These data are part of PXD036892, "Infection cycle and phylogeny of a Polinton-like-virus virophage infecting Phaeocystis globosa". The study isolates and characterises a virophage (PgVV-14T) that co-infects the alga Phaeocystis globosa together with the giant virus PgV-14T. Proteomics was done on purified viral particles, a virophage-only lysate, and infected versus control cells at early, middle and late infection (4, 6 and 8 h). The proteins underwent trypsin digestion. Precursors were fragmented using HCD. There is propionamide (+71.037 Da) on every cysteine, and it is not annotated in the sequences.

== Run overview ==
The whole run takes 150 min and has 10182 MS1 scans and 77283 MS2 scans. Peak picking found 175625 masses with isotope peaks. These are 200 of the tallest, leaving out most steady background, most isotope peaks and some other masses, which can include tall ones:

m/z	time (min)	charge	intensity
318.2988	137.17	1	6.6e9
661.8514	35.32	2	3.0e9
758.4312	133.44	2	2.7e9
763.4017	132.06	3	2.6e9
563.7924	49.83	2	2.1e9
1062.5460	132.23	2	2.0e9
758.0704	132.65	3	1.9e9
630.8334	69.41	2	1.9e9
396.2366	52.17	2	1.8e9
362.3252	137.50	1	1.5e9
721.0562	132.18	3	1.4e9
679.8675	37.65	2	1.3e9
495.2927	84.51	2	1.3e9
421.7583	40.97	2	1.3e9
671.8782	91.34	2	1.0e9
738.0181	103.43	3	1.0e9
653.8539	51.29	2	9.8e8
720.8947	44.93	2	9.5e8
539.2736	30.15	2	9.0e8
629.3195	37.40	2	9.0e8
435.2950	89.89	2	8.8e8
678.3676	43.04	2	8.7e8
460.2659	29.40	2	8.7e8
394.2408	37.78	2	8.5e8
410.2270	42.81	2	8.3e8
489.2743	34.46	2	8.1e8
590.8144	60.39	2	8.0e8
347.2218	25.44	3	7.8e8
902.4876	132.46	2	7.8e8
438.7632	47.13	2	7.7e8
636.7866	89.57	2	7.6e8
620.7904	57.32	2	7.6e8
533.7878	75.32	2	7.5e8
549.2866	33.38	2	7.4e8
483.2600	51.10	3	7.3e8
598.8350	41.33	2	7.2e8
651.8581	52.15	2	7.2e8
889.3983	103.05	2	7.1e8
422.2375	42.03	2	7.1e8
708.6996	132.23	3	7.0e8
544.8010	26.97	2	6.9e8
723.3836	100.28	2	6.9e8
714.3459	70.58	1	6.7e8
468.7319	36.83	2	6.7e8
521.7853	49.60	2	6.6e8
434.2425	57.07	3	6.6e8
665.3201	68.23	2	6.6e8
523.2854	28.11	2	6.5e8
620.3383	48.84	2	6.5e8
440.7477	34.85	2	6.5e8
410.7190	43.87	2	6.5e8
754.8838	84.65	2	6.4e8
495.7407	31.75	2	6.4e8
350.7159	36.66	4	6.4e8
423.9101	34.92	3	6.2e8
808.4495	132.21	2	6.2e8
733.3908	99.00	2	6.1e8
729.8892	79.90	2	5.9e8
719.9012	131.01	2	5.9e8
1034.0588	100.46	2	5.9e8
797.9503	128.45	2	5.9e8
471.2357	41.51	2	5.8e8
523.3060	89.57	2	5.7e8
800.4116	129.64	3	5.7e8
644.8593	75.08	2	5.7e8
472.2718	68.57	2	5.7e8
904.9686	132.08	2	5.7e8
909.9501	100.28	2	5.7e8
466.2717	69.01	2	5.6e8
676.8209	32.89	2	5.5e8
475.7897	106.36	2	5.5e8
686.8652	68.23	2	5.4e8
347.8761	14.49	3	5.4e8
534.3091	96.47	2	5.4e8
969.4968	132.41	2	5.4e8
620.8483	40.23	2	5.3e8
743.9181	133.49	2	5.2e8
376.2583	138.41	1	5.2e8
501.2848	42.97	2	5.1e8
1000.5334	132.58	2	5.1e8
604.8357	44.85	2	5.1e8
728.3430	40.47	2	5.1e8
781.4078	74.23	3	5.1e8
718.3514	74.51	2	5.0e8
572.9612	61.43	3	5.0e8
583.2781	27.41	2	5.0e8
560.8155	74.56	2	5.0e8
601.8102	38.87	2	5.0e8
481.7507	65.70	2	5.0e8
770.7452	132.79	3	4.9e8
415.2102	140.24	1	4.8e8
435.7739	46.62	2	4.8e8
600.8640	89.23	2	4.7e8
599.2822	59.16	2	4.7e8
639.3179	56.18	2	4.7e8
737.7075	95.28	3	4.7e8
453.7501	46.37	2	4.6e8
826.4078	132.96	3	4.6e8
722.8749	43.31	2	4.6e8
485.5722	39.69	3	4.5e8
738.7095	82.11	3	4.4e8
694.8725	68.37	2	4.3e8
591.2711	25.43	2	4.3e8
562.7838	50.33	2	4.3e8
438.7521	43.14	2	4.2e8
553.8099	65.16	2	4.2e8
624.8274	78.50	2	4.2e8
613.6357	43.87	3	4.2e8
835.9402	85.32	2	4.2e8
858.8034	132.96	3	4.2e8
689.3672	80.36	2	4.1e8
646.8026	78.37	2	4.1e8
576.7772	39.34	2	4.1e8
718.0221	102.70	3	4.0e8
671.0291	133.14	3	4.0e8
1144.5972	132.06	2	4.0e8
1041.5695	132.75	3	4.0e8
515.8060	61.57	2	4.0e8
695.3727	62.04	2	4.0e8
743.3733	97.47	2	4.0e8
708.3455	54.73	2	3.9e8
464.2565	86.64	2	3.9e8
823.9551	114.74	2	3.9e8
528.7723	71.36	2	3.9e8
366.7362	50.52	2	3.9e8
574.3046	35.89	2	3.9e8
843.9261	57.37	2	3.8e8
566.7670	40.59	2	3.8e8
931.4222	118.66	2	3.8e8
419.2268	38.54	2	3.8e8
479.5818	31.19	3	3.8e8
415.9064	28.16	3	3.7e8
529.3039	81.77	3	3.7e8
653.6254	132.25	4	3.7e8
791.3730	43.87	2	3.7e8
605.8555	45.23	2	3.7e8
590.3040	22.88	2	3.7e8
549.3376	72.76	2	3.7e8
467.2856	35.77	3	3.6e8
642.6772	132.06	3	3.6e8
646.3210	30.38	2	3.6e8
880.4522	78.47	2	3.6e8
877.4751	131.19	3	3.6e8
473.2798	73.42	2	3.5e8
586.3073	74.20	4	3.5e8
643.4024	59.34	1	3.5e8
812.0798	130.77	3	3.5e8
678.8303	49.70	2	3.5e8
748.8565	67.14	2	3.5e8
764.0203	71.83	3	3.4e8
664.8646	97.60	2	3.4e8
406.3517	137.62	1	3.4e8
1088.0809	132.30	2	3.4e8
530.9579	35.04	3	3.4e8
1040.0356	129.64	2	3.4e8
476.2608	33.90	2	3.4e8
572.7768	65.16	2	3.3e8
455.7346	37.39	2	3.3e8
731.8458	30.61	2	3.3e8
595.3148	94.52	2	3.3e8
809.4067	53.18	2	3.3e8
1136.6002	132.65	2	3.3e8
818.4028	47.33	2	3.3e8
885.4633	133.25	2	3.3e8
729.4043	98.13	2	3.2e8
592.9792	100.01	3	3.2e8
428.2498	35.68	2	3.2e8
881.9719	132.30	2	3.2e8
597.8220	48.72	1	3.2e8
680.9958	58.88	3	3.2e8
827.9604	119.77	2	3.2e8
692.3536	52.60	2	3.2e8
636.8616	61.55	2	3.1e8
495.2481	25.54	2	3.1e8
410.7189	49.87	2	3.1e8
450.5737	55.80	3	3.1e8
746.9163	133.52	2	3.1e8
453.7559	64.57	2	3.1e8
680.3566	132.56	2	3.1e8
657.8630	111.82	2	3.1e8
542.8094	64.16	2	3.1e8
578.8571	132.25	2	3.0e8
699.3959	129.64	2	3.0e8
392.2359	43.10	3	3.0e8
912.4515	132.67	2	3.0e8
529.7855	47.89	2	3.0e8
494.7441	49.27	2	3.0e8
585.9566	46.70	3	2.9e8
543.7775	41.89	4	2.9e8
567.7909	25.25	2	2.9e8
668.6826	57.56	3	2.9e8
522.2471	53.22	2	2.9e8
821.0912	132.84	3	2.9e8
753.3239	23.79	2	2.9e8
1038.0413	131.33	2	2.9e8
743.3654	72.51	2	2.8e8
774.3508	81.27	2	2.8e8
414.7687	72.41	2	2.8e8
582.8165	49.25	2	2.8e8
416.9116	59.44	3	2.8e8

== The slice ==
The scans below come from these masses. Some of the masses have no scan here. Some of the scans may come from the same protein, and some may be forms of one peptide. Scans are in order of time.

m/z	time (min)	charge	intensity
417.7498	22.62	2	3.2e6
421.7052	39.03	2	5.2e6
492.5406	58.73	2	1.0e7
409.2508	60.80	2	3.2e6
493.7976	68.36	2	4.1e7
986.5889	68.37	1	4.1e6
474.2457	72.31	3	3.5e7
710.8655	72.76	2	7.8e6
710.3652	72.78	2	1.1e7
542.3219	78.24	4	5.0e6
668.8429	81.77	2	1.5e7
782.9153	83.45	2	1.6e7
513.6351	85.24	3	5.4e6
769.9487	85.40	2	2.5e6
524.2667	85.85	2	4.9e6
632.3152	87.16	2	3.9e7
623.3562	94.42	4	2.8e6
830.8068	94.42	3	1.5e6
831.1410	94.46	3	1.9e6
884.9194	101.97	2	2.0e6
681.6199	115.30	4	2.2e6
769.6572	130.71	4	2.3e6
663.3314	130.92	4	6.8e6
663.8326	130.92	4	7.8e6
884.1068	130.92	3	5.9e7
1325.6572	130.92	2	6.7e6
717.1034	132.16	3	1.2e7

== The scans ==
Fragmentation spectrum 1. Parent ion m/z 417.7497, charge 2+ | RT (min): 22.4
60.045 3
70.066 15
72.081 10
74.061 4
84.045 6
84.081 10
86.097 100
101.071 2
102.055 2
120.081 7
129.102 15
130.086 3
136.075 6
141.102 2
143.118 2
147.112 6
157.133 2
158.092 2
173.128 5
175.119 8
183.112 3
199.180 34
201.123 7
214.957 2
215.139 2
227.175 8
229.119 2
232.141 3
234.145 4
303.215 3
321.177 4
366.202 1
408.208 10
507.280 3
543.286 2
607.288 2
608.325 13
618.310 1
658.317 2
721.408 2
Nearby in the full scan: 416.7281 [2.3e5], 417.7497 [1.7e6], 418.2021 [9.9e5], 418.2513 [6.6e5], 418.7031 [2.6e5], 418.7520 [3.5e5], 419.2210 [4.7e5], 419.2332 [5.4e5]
Sequence: LLTVSSSK
Probability: 99%
Close rivals: n/a
Source protein: Pyruvate kinase (PANT1444_LOCUS8040, A0A7S0EFE3, Phaeocystis antarctica)
Labelled peaks:
147.112 y1 +K
234.145 y2 +S
321.177 y3 +S
408.208 y4 +S
507.280 y5 +V
608.325 y6 +T
721.408 y7 +L
227.175 b2 +LL
129.102 y1-H2O
130.086 y1-NH3
199.180 a2
173.128 int. TV-CO
183.112 int. TV-H2O
201.123 int. TV
215.139 int. LT
60.045 imm(S)
72.081 imm(V)
74.061 imm(T)
84.081 imm(K-NH3)
86.097 imm(L/I)

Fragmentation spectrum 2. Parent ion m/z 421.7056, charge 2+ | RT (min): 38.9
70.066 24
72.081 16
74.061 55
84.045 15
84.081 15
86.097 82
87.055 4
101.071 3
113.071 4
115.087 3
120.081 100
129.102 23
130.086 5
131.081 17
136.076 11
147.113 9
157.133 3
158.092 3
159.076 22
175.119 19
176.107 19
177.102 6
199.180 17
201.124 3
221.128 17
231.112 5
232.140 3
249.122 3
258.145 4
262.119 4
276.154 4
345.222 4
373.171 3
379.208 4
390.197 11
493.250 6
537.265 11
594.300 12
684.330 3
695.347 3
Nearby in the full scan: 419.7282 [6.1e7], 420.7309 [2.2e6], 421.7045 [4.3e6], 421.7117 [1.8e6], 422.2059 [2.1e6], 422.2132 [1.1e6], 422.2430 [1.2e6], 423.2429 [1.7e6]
Sequence: TGFFNEK
Probability: 99%
Close rivals: n/a
Source protein: Pyruvate kinase (PANT1444_LOCUS8040, A0A7S0EFE3, Phaeocystis antarctica)
Labelled peaks:
147.113 y1 +K
276.154 y2 +E
390.197 y3 +N
537.265 y4 +F
684.330 y5 +F
159.076 b2 +TG
129.102 y1-H2O
130.086 y1-NH3
258.145 y2-H2O
373.171 y3-NH3
74.061 a1
131.081 a2
262.119 int. FN
84.045 imm(E-H2O)
84.081 imm(K-NH3)
87.055 imm(N)
120.081 imm(F)

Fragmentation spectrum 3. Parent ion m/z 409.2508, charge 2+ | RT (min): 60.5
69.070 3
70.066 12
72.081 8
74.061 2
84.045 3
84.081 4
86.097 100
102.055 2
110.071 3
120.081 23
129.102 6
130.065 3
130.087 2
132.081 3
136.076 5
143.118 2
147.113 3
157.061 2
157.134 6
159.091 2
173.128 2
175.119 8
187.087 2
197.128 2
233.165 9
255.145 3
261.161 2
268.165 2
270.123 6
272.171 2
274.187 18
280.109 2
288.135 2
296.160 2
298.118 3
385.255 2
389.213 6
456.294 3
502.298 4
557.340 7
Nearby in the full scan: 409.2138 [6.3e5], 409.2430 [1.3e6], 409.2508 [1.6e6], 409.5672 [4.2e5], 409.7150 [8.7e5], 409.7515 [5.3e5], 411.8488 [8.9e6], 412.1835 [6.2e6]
Sequence: LFTALPR
Probability: 98%
Close rivals: n/a
Source protein: SET domain-containing protein (PANT1444_LOCUS20556, A0A7S0I520, Phaeocystis antarctica)
Labelled peaks:
175.119 y1 +R
272.171 y2 +P
385.255 y3 +L
456.294 y4 +A
557.340 y5 +T
261.161 b2 +LF
255.145 y2-NH3
233.165 a2
70.066 imm(P)
74.061 imm(T)
86.097 imm(L/I)
120.081 imm(F)

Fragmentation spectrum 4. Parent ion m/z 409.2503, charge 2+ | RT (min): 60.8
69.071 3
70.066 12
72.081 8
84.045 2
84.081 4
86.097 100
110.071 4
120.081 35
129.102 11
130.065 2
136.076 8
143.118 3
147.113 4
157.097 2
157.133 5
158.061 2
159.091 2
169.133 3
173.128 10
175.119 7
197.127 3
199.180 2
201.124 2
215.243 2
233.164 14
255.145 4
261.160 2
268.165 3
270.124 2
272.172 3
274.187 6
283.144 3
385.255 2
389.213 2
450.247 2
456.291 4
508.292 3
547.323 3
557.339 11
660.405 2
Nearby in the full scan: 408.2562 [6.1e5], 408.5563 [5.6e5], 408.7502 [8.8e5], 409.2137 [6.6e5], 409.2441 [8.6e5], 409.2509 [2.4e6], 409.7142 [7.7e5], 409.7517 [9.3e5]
The same precursor as scan 3 and at about the same time. Shared peaks include scan 3's b2, y1, y2, y3, y4 and y5.
Sequence: LFTALPR
Probability: 95%
Close rivals: n/a
Source protein: SET domain-containing protein (PANT1444_LOCUS20556, A0A7S0I520, Phaeocystis antarctica)
Labelled peaks:
175.119 y1 +R
272.172 y2 +P
385.255 y3 +L
456.291 y4 +A
557.339 y5 +T
261.160 b2 +LF
255.145 y2-NH3
233.164 a2
70.066 imm(P)
86.097 imm(L/I)
120.081 imm(F)

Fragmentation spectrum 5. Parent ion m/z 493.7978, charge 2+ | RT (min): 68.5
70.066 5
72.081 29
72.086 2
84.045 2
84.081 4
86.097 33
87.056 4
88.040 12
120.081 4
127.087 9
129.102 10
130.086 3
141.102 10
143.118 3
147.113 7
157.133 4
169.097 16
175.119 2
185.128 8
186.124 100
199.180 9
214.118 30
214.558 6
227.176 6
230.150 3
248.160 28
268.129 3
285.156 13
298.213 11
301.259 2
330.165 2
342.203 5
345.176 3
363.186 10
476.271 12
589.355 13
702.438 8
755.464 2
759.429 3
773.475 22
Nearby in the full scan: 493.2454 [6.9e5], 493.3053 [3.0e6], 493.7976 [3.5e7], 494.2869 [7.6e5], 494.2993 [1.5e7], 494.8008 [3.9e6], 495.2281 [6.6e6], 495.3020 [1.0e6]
Sequence: NVAILLDTK
Probability: 99%
Close rivals: n/a
Source protein: Pyruvate kinase (PANT1444_LOCUS8040, A0A7S0EFE3, Phaeocystis antarctica)
Labelled peaks:
147.113 y1 +K
248.160 y2 +T
363.186 y3 +D
476.271 y4 +L
589.355 y5 +L
702.438 y6 +I
773.475 y7 +A
214.118 b2 +NV
285.156 b3 +A
129.102 y1-H2O
130.086 y1-NH3
230.150 y2-H2O
345.176 y3-H2O
755.464 y7-H2O
268.129 b3-NH3
87.056 a1
186.124 a2
157.133 int. AI-CO
185.128 int. AI
199.180 int. IL-CO
227.176 int. IL
298.213 int. AIL
330.165 int. LDT
342.203 int. LLD
72.081 imm(V)
84.081 imm(K-NH3)
86.097 imm(L/I)
88.040 imm(D)

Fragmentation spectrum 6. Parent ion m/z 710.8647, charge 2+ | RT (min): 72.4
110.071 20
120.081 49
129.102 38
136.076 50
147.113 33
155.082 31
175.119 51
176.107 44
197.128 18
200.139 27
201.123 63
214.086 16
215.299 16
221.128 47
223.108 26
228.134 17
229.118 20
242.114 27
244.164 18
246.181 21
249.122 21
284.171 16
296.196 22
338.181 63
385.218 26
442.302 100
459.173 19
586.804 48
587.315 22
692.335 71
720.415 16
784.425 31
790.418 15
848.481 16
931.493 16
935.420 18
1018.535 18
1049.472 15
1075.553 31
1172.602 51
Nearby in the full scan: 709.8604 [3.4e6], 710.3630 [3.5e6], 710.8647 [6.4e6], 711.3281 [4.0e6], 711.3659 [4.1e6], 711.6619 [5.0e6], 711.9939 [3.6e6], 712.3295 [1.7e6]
Sequence: DIDDIQNFGVKR selected as M+1
Probability: 70%
Close rivals: n/a
Source protein: Pyruvate kinase (PANT1444_LOCUS8040, A0A7S0EFE3, Phaeocystis antarctica), if the peptide is right
Labelled peaks:
175.119 y1 +R
720.415 y6
848.481 y7 +Q
229.118 b2 +DI
459.173 b4 +DD
201.123 a2
120.081 imm(F)

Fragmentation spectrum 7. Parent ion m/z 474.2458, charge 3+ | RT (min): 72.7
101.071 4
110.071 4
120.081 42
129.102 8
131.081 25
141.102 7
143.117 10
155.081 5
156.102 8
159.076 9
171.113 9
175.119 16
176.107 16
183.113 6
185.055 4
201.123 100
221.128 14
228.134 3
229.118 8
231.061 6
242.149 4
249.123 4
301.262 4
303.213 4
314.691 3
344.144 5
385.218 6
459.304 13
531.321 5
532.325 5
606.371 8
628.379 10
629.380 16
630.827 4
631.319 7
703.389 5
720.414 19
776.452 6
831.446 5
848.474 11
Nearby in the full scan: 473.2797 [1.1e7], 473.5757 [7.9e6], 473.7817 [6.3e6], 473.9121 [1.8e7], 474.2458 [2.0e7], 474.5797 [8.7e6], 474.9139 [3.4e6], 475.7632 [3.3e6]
Sequence: DIDDIQNFGVKR selected as M+1
Probability: 99%
Close rivals: n/a
Source protein: Pyruvate kinase (PANT1444_LOCUS8040, A0A7S0EFE3, Phaeocystis antarctica)
Labelled peaks:
175.119 y1 +R
303.213 y2 +K
459.304 y4 +GV
606.371 y5 +F
720.414 y6 +N
848.474 y7 +Q
229.118 b2 +DI
344.144 b3 +D
703.389 y6-NH3
831.446 y7-NH3
201.123 a2
231.061 int. DD
242.149 int. IQ
101.071 imm(Q)
120.081 imm(F)

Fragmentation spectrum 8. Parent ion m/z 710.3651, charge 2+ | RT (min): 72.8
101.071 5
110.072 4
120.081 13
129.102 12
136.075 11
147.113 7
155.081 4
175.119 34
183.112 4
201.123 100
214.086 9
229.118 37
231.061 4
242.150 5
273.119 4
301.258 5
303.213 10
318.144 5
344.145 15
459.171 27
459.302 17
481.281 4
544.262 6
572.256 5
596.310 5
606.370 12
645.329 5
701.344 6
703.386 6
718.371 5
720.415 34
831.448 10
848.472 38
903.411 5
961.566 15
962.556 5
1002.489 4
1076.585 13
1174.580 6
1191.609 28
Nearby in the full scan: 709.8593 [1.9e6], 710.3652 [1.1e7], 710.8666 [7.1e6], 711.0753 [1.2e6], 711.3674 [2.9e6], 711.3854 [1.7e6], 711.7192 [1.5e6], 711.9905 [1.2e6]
Sequence: DIDDIQNFGVKR
Probability: 99%
Close rivals: n/a
Source protein: Pyruvate kinase (PANT1444_LOCUS8040, A0A7S0EFE3, Phaeocystis antarctica)
Labelled peaks:
175.119 y1 +R
303.213 y2 +K
459.302 y4 +GV
606.370 y5 +F
720.415 y6 +N
848.472 y7 +Q
961.566 y8 +I
481.281 y8²⁺
1076.585 y9 +D
1191.609 y10 +D
596.310 y10²⁺
229.118 b2 +DI
344.145 b3 +D
459.171 b4 +D
572.256 b5 +I
703.386 y6-NH3
831.448 y7-NH3
1174.580 y10-NH3
201.123 a2
544.262 a5
231.061 int. DD
242.150 int. IQ
101.071 imm(Q)
120.081 imm(F)

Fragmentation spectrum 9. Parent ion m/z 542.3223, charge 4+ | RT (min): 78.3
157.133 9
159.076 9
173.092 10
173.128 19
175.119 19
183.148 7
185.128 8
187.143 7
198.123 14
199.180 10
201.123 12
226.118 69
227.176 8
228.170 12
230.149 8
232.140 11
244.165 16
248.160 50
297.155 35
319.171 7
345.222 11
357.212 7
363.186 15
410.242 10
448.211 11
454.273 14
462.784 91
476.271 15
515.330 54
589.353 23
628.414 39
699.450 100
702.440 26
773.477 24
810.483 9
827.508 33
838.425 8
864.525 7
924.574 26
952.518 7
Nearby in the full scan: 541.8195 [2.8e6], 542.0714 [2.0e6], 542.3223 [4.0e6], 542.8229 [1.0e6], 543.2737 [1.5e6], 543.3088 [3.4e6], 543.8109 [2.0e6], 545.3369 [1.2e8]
Sequence: VKEAAALRPDKNVAILLDTK selected as M+1
Probability: 90%
Close rivals: n/a
Source protein: Pyruvate kinase (PANT1444_LOCUS8040, A0A7S0EFE3, Phaeocystis antarctica)
Labelled peaks:
248.160 y2 +TK
363.186 y3 +D
476.271 y4 +L
589.353 y5 +L
702.440 y6 +I
773.477 y7 +A
228.170 b2 +VK
357.212 b3 +E
230.149 y2-H2O
173.092 y3-H2O²⁺
410.242 b4-H2O

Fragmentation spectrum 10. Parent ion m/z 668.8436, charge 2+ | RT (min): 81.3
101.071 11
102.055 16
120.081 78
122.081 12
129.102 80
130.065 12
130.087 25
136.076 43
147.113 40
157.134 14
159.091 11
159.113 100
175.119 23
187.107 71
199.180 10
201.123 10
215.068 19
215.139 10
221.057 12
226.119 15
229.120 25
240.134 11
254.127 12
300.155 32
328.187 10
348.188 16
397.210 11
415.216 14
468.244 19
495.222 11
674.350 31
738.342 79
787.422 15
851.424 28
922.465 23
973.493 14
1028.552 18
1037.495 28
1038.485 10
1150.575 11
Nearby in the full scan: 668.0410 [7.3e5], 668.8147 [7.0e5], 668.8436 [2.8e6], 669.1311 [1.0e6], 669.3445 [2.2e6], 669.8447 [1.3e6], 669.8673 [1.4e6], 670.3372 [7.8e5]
Sequence: SVLDALGSVM(+15.99)SNK
Probability: 99%
Close rivals: n/a
Source protein: Serine hydroxymethyltransferase (PANT1444_LOCUS937, A0A7S0H645, Phaeocystis antarctica)
Labelled peaks:
147.113 y1 +K
348.188 y3 +SN
495.222 y4 +M(+15.99)
738.342 y7 +GSV
851.424 y8 +L
922.465 y9 +A
1037.495 y10 +D
1150.575 y11 +L
187.107 b2 +SV
415.216 b4 +LD
129.102 y1-H2O
130.087 y1-NH3
674.350 y7-CH4SO
973.493 y10-CH4SO
397.210 b4-H2O
468.244 b5-H2O
159.113 a2
201.123 int. LD-CO
229.120 int. LD
300.155 int. LDA
328.187 int. VLD

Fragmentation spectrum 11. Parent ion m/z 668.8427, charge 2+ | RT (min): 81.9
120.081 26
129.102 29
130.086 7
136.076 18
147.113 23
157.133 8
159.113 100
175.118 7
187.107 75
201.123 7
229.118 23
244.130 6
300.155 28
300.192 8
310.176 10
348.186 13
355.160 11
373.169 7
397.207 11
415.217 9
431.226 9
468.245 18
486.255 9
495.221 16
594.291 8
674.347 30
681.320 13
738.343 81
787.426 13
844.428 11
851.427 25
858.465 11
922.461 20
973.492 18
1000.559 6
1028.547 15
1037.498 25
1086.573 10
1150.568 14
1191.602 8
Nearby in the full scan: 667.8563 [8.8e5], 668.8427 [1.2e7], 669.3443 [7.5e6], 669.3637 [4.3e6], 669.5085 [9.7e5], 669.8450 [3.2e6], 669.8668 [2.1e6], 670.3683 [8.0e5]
Same precursor as scan 10. The peaks in common include that scan's y1, y3, y4, y7, y8, y9, y10 and y11.
Sequence: SVLDALGSVM(+15.99)SNK
Probability: 99%
Close rivals: n/a
Source protein: Serine hydroxymethyltransferase (PANT1444_LOCUS937, A0A7S0H645, Phaeocystis antarctica)
Labelled peaks:
147.113 y1 +K
348.186 y3 +SN
495.221 y4 +M(+15.99)
594.291 y5 +V
681.320 y6 +S
738.343 y7 +G
851.427 y8 +L
922.461 y9 +A
1037.498 y10 +D
1150.568 y11 +L
187.107 b2 +SV
300.192 b3 +L
415.217 b4 +D
486.255 b5 +A
129.102 y1-H2O
130.086 y1-NH3
244.130 y2-NH3
431.226 y4-CH4SO
674.347 y7-CH4SO
787.426 y8-CH4SO
858.465 y9-CH4SO
973.492 y10-CH4SO
1086.573 y11-CH4SO
397.207 b4-H2O
468.245 b5-H2O
159.113 a2
201.123 int. LD-CO
229.118 int. LD
300.155 int. LDA

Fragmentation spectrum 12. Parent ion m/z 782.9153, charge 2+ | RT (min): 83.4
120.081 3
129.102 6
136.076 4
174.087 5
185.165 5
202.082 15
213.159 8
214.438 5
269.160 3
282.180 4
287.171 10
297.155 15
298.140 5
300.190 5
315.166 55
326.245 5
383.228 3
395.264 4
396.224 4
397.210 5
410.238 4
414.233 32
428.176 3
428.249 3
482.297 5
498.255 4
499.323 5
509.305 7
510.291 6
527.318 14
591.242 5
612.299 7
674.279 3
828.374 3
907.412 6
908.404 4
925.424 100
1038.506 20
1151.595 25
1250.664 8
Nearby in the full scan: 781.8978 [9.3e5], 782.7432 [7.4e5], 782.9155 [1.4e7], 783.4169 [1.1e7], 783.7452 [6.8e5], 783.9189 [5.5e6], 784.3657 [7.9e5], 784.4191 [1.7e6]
Sequence: NSLVLIPSENYTSK
Probability: 99%
Close rivals: n/a
Source protein: Serine hydroxymethyltransferase (PANT1444_LOCUS937, A0A7S0H645, Phaeocystis antarctica)
Labelled peaks:
498.255 y4
612.299 y5 +N
828.374 y7 +SE
925.424 y8 +P
1038.506 y9 +I
1151.595 y10 +L
1250.664 y11 +V
202.082 b2 +NS
315.166 b3 +L
414.233 b4 +V
527.318 b5 +L
129.102 y1-H2O
907.412 y8-H2O
908.404 y8-NH3
297.155 b3-H2O
298.140 b3-NH3
396.224 b4-H2O
397.210 b4-NH3
509.305 b5-H2O
510.291 b5-NH3
174.087 a2
287.171 a3
499.323 a5
185.165 int. LV-CO
213.159 int. LV
282.180 int. SLV-H2O
300.190 int. SLV
326.245 int. LVL
428.176 int. PSEN
591.242 int. PSENY
136.076 imm(Y)

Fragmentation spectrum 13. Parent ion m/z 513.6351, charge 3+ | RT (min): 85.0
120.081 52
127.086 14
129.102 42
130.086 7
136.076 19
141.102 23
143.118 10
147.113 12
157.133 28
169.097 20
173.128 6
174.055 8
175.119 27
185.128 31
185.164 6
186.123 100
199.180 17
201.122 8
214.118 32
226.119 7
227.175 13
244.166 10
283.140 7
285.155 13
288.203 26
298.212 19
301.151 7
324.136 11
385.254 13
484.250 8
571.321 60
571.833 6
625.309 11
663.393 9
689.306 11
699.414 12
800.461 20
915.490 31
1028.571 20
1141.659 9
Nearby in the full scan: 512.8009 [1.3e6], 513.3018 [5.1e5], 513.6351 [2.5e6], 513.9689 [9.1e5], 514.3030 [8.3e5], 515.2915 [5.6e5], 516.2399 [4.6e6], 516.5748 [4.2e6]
Against scan 5, this peptide measures about 552.30 Da heavier. Shared peaks include that scan's b2 and b3. Moved by the same mass: that scan's y1 to 699.414 (y6 here), y2 to 800.461 (y7 here), y3 to 915.490 (y8 here), y4 to 1028.571 (y9 here), y5 to 1141.659 (y10 here).
Sequence: NVAILLDTKGPEIR
Probability: 99%
Close rivals: n/a
Source protein: Pyruvate kinase (PANT1444_LOCUS8040, A0A7S0EFE3, Phaeocystis antarctica)
Labelled peaks:
175.119 y1 +R
288.203 y2 +I
571.321 y5 +GPE
699.414 y6 +K
800.461 y7 +T
915.490 y8 +D
1028.571 y9 +L
1141.659 y10 +L
663.393 y12²⁺ +AI
214.118 b2 +NV
285.155 b3 +A
186.123 a2
157.133 int. AI-CO
185.128 int. AI
199.180 int. IL-CO
227.175 int. IL
298.212 int. AIL

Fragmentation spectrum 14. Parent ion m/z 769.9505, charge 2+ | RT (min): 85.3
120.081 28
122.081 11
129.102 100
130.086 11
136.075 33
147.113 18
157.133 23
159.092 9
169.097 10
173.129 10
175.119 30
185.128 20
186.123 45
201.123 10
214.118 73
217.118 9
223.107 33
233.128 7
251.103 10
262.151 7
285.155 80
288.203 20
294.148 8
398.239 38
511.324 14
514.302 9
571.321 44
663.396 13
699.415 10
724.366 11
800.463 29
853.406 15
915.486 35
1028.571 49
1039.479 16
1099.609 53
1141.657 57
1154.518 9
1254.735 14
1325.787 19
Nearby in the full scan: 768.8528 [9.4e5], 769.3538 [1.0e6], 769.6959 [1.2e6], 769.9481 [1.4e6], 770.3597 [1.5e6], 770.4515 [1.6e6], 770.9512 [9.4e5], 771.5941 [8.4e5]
Same neutral mass as scan 13, at another charge and at about the same time. Shared peaks include that scan's y2, y5, y6, y7, y8, y9, y10 and y12²⁺.
Sequence: NVAILLDTKGPEIR
Probability: 99%
Close rivals: n/a
Source protein: Pyruvate kinase (PANT1444_LOCUS8040, A0A7S0EFE3, Phaeocystis antarctica)
Labelled peaks:
175.119 y1 +R
288.203 y2 +I
514.302 y4 +PE
571.321 y5 +G
699.415 y6 +K
800.463 y7 +T
915.486 y8 +D
1028.571 y9 +L
1141.657 y10 +L
1254.735 y11 +I
1325.787 y12 +A
663.396 y12²⁺
214.118 b2 +NV
285.155 b3 +A
398.239 b4 +I
511.324 b5 +L
186.123 a2
157.133 int. AI-CO
185.128 int. AI

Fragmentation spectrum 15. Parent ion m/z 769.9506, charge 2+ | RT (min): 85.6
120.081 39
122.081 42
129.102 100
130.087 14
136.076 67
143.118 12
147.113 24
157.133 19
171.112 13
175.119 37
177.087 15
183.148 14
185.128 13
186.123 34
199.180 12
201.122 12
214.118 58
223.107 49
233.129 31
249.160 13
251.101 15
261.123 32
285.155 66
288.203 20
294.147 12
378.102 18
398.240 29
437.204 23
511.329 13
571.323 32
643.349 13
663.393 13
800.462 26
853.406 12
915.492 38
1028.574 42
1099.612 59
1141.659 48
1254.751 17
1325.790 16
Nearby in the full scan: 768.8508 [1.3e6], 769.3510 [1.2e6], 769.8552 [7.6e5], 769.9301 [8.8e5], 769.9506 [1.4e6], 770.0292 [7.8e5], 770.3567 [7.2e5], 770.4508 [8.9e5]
The same precursor as scan 14 and at about the same time. Shared peaks include scan 14's y5, y7, y8, y9, y10, y11, y12 and y12²⁺.
Sequence: NVAILLDTKGPEIR
Probability: 99%
Close rivals: n/a
Source protein: Pyruvate kinase (PANT1444_LOCUS8040, A0A7S0EFE3, Phaeocystis antarctica)
Labelled peaks:
175.119 y1 +R
288.203 y2 +I
571.323 y5 +GPE
800.462 y7 +TK
915.492 y8 +D
1028.574 y9 +L
1141.659 y10 +L
1254.751 y11 +I
1325.790 y12 +A
663.393 y12²⁺
214.118 b2 +NV
285.155 b3 +A
398.240 b4 +I
511.329 b5 +L
186.123 a2
143.118 int. VA-CO
157.133 int. AI-CO
171.112 int. VA
185.128 int. AI

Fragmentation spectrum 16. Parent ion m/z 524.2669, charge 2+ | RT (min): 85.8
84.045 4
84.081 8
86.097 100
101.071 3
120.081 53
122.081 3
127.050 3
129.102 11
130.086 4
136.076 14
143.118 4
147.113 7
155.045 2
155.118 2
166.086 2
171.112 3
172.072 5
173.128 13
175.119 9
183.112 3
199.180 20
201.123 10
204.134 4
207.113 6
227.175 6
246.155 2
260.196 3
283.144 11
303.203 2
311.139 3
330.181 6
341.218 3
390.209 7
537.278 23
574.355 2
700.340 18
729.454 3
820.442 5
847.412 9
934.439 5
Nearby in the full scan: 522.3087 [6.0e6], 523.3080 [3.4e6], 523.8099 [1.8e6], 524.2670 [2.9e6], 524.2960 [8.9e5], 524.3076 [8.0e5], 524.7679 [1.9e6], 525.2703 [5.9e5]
Sequence: LSFYFTNR
Probability: 99%
Close rivals: n/a
Source protein: 2-oxoisovalerate dehydrogenase subunit alpha (PANT1444_LOCUS19061, A0A7S0I0R1, Phaeocystis antarctica)
Labelled peaks:
175.119 y1 +R
390.209 y3 +TN
537.278 y4 +F
700.340 y5 +Y
847.412 y6 +F
934.439 y7 +S
201.123 b2 +LS
183.112 b2-H2O
330.181 b3-H2O
173.128 a2
283.144 int. FY-CO
311.139 int. FY
86.097 imm(L/I)
120.081 imm(F)
136.076 imm(Y)

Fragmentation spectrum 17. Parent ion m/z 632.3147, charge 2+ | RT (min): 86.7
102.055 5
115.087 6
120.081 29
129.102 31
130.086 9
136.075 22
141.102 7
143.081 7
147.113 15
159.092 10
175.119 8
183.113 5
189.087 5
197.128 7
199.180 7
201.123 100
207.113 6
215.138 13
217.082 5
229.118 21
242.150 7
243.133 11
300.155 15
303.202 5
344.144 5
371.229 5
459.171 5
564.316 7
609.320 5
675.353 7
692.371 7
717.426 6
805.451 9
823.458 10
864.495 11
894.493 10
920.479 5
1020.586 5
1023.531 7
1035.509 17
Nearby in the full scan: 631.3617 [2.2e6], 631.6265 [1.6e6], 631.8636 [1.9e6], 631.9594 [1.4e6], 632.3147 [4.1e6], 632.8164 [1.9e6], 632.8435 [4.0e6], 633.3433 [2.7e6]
Against scan 8, the neutral mass is about 156.10 Da lighter. Shared peaks include that scan's b2, b3 and b4. Shifted by that mass: that scan's y2 to 147.113 (y1 here), y4 to 303.202 (y3 here), y6 to 564.316 (y5 here), y7 to 692.371 (y6 here), y8 to 805.451 (y7 here).
Sequence: DIDDIQNFGVK
Probability: 99%
Close rivals: n/a
Source protein: Pyruvate kinase (PANT1444_LOCUS8040, A0A7S0EFE3, Phaeocystis antarctica)
Labelled peaks:
147.113 y1 +K
303.202 y3 +GV
564.316 y5 +NF
692.371 y6 +Q
805.451 y7 +I
920.479 y8 +D
1035.509 y9 +D
229.118 b2 +DI
344.144 b3 +D
459.171 b4 +D
129.102 y1-H2O
130.086 y1-NH3
201.123 a2
242.150 int. IQ
120.081 imm(F)

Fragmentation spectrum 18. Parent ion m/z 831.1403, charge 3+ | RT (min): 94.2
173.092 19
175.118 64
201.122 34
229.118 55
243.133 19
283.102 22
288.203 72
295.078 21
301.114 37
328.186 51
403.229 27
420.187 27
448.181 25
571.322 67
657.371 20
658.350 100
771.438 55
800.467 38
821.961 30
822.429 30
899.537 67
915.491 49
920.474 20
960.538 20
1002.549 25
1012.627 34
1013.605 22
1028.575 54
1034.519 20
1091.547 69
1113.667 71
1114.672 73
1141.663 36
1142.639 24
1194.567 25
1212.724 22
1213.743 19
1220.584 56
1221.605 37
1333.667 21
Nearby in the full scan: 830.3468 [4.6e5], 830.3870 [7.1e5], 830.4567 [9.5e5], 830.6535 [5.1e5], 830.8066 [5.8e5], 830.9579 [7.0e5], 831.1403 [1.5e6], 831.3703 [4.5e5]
Sequence: EAAALRPDKNVAILLDTKGPEIR selected as M+1
Probability: 90%
Close rivals: n/a
Source protein: Pyruvate kinase (PANT1444_LOCUS8040, A0A7S0EFE3, Phaeocystis antarctica)
Labelled peaks:
175.118 y1 +R
288.203 y2 +I
571.322 y5 +GPE
800.467 y7 +TK
915.491 y8 +D
1028.575 y9 +L
1141.663 y10 +L
960.538 b18²⁺
173.092 a2

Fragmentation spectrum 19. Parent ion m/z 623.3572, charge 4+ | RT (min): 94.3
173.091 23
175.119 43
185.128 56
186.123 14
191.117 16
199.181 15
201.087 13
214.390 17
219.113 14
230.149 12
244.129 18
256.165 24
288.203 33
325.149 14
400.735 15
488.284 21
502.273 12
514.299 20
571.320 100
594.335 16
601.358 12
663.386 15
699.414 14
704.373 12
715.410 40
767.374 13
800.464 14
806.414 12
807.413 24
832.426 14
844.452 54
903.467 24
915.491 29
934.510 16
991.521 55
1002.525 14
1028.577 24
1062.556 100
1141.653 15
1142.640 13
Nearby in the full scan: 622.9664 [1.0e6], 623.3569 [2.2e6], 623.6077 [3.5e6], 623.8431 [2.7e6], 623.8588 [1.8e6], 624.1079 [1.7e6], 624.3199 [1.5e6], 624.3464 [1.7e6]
Compared with scan 15, the neutral mass is about 951.51 Da heavier. The peaks in common include that scan's y1, y2, y5, y7, y8, y9, y10 and y12²⁺.
Sequence: EAAALRPDKNVAILLDTKGPEIR
Probability: 99%
Close rivals: n/a
Source protein: Pyruvate kinase (PANT1444_LOCUS8040, A0A7S0EFE3, Phaeocystis antarctica)
Labelled peaks:
175.119 y1 +R
288.203 y2 +I
514.299 y4 +PE
571.320 y5 +G
699.414 y6 +K
800.464 y7 +T
400.735 y7²⁺
915.491 y8 +D
1028.577 y9 +L
1141.653 y10 +L
663.386 y12²⁺ +AI
201.087 b2 +EA
488.284 b14³⁺
325.149 b4-H2O
594.335 b6-H2O
806.414 b8-H2O
934.510 b9-H2O
173.091 a2
244.129 a3
185.128 int. AL
186.123 int. KG
230.149 int. TK
256.165 int. AAL

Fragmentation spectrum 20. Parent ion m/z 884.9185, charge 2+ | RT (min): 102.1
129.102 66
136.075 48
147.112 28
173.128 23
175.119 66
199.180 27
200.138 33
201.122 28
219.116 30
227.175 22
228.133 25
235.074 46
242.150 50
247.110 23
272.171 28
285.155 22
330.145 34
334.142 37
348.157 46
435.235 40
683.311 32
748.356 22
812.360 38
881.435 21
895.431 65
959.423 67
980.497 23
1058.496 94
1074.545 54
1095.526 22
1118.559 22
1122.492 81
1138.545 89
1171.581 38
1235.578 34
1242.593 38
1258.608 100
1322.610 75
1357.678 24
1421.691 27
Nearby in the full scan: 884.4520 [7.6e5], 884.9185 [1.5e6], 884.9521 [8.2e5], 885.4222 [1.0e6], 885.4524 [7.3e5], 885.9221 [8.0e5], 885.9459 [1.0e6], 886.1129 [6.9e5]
Sequence: ISM(+15.99)VSLYFETM(+15.99)PYR
Probability: 99%
Close rivals: n/a
Source protein: Serine hydroxymethyltransferase (PANT1444_LOCUS937, A0A7S0H645, Phaeocystis antarctica)
Labelled peaks:
175.119 y1 +R
435.235 y3 +PY
683.311 y5 +TM(+15.99)
812.360 y6 +E
959.423 y7 +F
1122.492 y8 +Y
1235.578 y9 +L
1322.610 y10 +S
1421.691 y11 +V
201.122 b2 +IS
348.157 b3 +M(+15.99)
895.431 y7-CH4SO
1058.496 y8-CH4SO
1171.581 y9-CH4SO
1258.608 y10-CH4SO
1357.678 y11-CH4SO
330.145 b3-H2O
173.128 a2
334.142 int. SM(+15.99)V
136.075 imm(Y)
Another precursor seems to contribute: IQQGVFDVSNESFGIK (2+, m/z 884.45): y1 147.112, b2 242.150, y8 881.435, y9 980.497, y10 1095.526, y11 1242.593

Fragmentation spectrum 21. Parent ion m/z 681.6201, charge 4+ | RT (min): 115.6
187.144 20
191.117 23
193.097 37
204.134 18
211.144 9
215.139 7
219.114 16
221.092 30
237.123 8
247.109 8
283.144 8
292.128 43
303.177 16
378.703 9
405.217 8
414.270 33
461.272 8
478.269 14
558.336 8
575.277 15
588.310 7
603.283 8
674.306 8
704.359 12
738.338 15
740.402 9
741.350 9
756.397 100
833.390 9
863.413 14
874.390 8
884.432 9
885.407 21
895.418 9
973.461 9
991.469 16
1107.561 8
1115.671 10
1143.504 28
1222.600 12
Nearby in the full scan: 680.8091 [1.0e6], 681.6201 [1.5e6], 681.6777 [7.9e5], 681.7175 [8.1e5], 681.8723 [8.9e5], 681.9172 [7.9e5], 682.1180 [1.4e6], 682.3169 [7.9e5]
Sequence: GYALVSGGTDNHLLLVDLKPAGIDGAR selected as M+1
Probability: 90%
Close rivals: n/a
Source protein: Serine hydroxymethyltransferase (PANT1444_LOCUS937, A0A7S0H645, Phaeocystis antarctica)
Labelled peaks:
303.177 y3 +GAR
588.310 y6 +GID
756.397 y8 +PA
378.703 y8²⁺
740.402 y22³⁺
221.092 b2 +GY
292.128 b3 +A
193.097 a2

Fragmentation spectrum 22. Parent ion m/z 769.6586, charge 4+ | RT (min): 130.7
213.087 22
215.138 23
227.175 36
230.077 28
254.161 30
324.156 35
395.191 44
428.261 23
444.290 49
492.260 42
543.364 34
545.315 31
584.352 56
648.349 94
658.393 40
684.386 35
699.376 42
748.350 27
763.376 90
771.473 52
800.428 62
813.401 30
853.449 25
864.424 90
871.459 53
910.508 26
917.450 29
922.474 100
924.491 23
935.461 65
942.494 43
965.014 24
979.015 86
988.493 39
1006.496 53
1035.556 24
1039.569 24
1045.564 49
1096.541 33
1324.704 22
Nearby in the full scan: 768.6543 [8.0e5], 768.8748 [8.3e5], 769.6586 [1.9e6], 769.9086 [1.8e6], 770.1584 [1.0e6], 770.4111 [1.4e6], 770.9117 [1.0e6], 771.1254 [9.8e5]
Sequence: IIAKIENQEGLDKFDEILAATDGVM(+15.99)VAR
Probability: 90%
Close rivals: n/a
Source protein: Pyruvate kinase (PANT1444_LOCUS8040, A0A7S0EFE3, Phaeocystis antarctica)
Labelled peaks:
492.260 y4
648.349 y6 +GV
763.376 y7 +D
864.424 y8 +T
935.461 y9 +A
1006.496 y10 +A
227.175 b2 +II
1039.569 b9
1324.704 b12 +GLD
922.474 b16²⁺
979.015 b17²⁺ +I
1035.556 b18²⁺ +L
428.261 y4-CH4SO
584.352 y6-CH4SO
699.376 y7-CH4SO
800.428 y8-CH4SO
871.459 y9-CH4SO
917.450 y9-H2O
942.494 y10-CH4SO
988.493 y10-H2O

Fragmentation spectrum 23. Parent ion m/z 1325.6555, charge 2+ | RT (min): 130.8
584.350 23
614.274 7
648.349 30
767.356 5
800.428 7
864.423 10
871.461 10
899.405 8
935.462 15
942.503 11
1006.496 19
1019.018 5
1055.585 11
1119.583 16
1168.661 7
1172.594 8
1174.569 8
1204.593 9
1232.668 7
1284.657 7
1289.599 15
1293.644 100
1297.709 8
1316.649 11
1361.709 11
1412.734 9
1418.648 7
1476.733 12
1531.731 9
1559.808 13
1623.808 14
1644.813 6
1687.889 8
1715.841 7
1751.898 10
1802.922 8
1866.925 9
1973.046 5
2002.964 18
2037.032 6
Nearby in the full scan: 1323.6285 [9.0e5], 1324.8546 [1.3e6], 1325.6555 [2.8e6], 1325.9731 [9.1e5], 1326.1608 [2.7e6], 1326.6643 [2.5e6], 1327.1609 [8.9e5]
Relative to scan 22, the neutral mass is about 425.31 Da lighter. Recurring here: that scan's y6, y8, y9 and y10. Moved by the same mass: scan 22's b9 to 614.274 (b5 here), b12 to 899.405 (b8 here).
Sequence: IENQEGLDKFDEILAATDGVM(+15.99)VAR
Probability: 99%
Close rivals: n/a
Source protein: Pyruvate kinase (PANT1444_LOCUS8040, A0A7S0EFE3, Phaeocystis antarctica)
Labelled peaks:
648.349 y6
864.423 y8 +TD
935.462 y9 +A
1006.496 y10 +A
1119.583 y11 +L
1232.668 y12 +I
1361.709 y13 +E
1476.733 y14 +D
1623.808 y15 +F
1751.898 y16 +K
1866.925 y17 +D
2037.032 y19 +GL
1019.018 y19²⁺
1204.593 y22²⁺ +NQE
614.274 b5
899.405 b8 +GLD
1174.569 b10 +KF
1289.599 b11 +D
1418.648 b12 +E
1531.731 b13 +I
1644.813 b14 +L
1715.841 b15 +A
2002.964 b18 +ATD
584.350 y6-CH4SO
800.428 y8-CH4SO
871.461 y9-CH4SO
942.503 y10-CH4SO
1055.585 y11-CH4SO
1168.661 y12-CH4SO
1297.709 y13-CH4SO
1412.734 y14-CH4SO
1559.808 y15-CH4SO
1687.889 y16-CH4SO
1802.922 y17-CH4SO
1172.594 y22-CH4SO²⁺
767.356 b7-NH3
1316.649 p-H2O²⁺

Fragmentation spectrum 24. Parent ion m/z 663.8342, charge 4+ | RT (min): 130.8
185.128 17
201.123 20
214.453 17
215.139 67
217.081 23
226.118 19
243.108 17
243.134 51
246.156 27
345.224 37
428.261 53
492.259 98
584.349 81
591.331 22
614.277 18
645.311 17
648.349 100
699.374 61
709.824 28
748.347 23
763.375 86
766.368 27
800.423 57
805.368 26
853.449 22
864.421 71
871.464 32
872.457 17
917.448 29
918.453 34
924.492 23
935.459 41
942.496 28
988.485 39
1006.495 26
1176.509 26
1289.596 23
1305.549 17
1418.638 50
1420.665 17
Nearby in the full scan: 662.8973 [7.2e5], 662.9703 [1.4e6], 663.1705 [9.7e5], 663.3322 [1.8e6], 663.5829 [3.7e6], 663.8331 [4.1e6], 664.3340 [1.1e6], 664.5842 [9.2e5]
Sequence: IENQEGLDKFDEILAATDGVM(+15.99)VAR selected as M+2
Probability: 99%
Close rivals: n/a
Source protein: Pyruvate kinase (PANT1444_LOCUS8040, A0A7S0EFE3, Phaeocystis antarctica)
Labelled peaks:
246.156 y2 +AR
345.224 y3 +V
492.259 y4 +M(+15.99)
591.331 y5 +V
648.349 y6 +G
763.375 y7 +D
864.421 y8 +T
935.459 y9 +A
1006.495 y10 +A
243.134 b2 +IE
614.277 b5 +NQE
1289.596 b11
1418.638 b12 +E
709.824 b12²⁺
766.368 b13²⁺ +I
428.261 y4-CH4SO
584.349 y6-CH4SO
699.374 y7-CH4SO
800.423 y8-CH4SO
871.464 y9-CH4SO
917.448 y9-H2O
942.496 y10-CH4SO
988.485 y10-H2O
215.139 a2
185.128 int. LA
217.081 int. TD
243.108 int. NQ
918.453 y9-H2O M+1

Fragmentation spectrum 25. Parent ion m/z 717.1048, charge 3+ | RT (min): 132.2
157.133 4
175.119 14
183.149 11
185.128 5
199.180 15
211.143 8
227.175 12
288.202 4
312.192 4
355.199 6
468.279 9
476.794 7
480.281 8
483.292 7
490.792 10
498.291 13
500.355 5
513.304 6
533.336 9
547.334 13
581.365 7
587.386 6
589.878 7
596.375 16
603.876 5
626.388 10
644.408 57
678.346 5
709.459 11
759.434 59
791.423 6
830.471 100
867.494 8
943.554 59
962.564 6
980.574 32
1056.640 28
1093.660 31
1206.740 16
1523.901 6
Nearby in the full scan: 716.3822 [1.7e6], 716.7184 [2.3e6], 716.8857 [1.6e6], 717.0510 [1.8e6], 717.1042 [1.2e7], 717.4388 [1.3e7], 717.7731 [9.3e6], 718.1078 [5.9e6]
Sequence: LPTSVKPGSLILIADGSLVLR
Probability: 99%
Close rivals: n/a
Source protein: Pyruvate kinase (PANT1444_LOCUS8040, A0A7S0EFE3, Phaeocystis antarctica)
Labelled peaks:
175.119 y1 +R
288.202 y2 +L
500.355 y4 +LV
587.386 y5 +S
644.408 y6 +G
759.434 y7 +D
830.471 y8 +A
943.554 y9 +I
1056.640 y10 +L
1523.901 y15
211.143 b2 +LP
312.192 b3 +T
498.291 b5 +SV
626.388 b6 +K
867.494 b9 +PGS
980.574 b10 +L
490.792 b10²⁺
1093.660 b11 +I
547.334 b11²⁺
1206.740 b12 +L
603.876 b12²⁺
480.281 b5-H2O
962.564 b10-H2O
183.149 a2
157.133 int. IA-CO
185.128 int. IA
199.180 int. LI-CO
227.175 int. LI
355.199 int. PGSL
468.279 int. PGSLI
513.304 int. PTSVK
581.365 int. PGSLIL

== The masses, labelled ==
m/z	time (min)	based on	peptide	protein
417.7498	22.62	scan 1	LLTVSSSK	Pyruvate kinase (A0A7S0EFE3)
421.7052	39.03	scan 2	TGFFNEK	Pyruvate kinase (A0A7S0EFE3)
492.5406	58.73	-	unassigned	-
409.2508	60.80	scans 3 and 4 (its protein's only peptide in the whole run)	LFTALPR	SET domain-containing protein (A0A7S0I520) (rests on one peptide)
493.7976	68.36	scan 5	NVAILLDTK	Pyruvate kinase (A0A7S0EFE3)
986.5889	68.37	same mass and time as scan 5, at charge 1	NVAILLDTK	Pyruvate kinase (A0A7S0EFE3)
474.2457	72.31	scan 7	DIDDIQNFGVKR selected as M+1	Pyruvate kinase (A0A7S0EFE3)
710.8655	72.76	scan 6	DIDDIQNFGVKR selected as M+1 (uncertain)	Pyruvate kinase (A0A7S0EFE3), if the peptide is right
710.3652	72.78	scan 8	DIDDIQNFGVKR	Pyruvate kinase (A0A7S0EFE3)
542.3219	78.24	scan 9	VKEAAALRPDKNVAILLDTK selected as M+1	Pyruvate kinase (A0A7S0EFE3)
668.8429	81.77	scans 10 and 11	SVLDALGSVM(+15.99)SNK	Serine hydroxymethyltransferase (A0A7S0H645)
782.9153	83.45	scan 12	NSLVLIPSENYTSK	Serine hydroxymethyltransferase (A0A7S0H645)
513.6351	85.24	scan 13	NVAILLDTKGPEIR	Pyruvate kinase (A0A7S0EFE3)
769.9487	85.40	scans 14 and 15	NVAILLDTKGPEIR	Pyruvate kinase (A0A7S0EFE3)
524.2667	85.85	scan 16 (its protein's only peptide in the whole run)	LSFYFTNR	2-oxoisovalerate dehydrogenase subunit alpha (A0A7S0I0R1) (rests on one peptide)
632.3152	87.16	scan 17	DIDDIQNFGVK	Pyruvate kinase (A0A7S0EFE3)
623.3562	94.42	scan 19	EAAALRPDKNVAILLDTKGPEIR	Pyruvate kinase (A0A7S0EFE3)
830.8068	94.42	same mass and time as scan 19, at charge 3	EAAALRPDKNVAILLDTKGPEIR	Pyruvate kinase (A0A7S0EFE3)
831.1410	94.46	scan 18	EAAALRPDKNVAILLDTKGPEIR selected as M+1	Pyruvate kinase (A0A7S0EFE3)
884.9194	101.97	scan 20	ISM(+15.99)VSLYFETM(+15.99)PYR	Serine hydroxymethyltransferase (A0A7S0H645)
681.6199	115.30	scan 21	GYALVSGGTDNHLLLVDLKPAGIDGAR selected as M+1	Serine hydroxymethyltransferase (A0A7S0H645)
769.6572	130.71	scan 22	IIAKIENQEGLDKFDEILAATDGVM(+15.99)VAR	Pyruvate kinase (A0A7S0EFE3)
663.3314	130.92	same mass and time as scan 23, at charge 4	IENQEGLDKFDEILAATDGVM(+15.99)VAR	Pyruvate kinase (A0A7S0EFE3)
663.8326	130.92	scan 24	IENQEGLDKFDEILAATDGVM(+15.99)VAR selected as M+2	Pyruvate kinase (A0A7S0EFE3)
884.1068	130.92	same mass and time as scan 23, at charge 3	IENQEGLDKFDEILAATDGVM(+15.99)VAR	Pyruvate kinase (A0A7S0EFE3)
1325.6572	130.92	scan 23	IENQEGLDKFDEILAATDGVM(+15.99)VAR	Pyruvate kinase (A0A7S0EFE3)
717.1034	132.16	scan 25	LPTSVKPGSLILIADGSLVLR	Pyruvate kinase (A0A7S0EFE3)

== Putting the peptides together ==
- Scans 1, 2, 5, 7, 8, 9, 13, 14, 15, 17, 18, 19, 22, 23, 24 and 25: 11 peptides of Pyruvate kinase (PANT1444_LOCUS8040, A0A7S0EFE3, Phaeocystis antarctica). These scans cover residues 53-84, 119-139, 180-191, 223-250 and 487-494 of its 519 residues. Scan 6 may belong here too.
- Scans 10, 11, 12, 20 and 21: 4 peptides of Serine hydroxymethyltransferase (PANT1444_LOCUS937, A0A7S0H645, Phaeocystis antarctica). These scans cover residues 76-102, 190-203 and 375-401 of its 515 residues.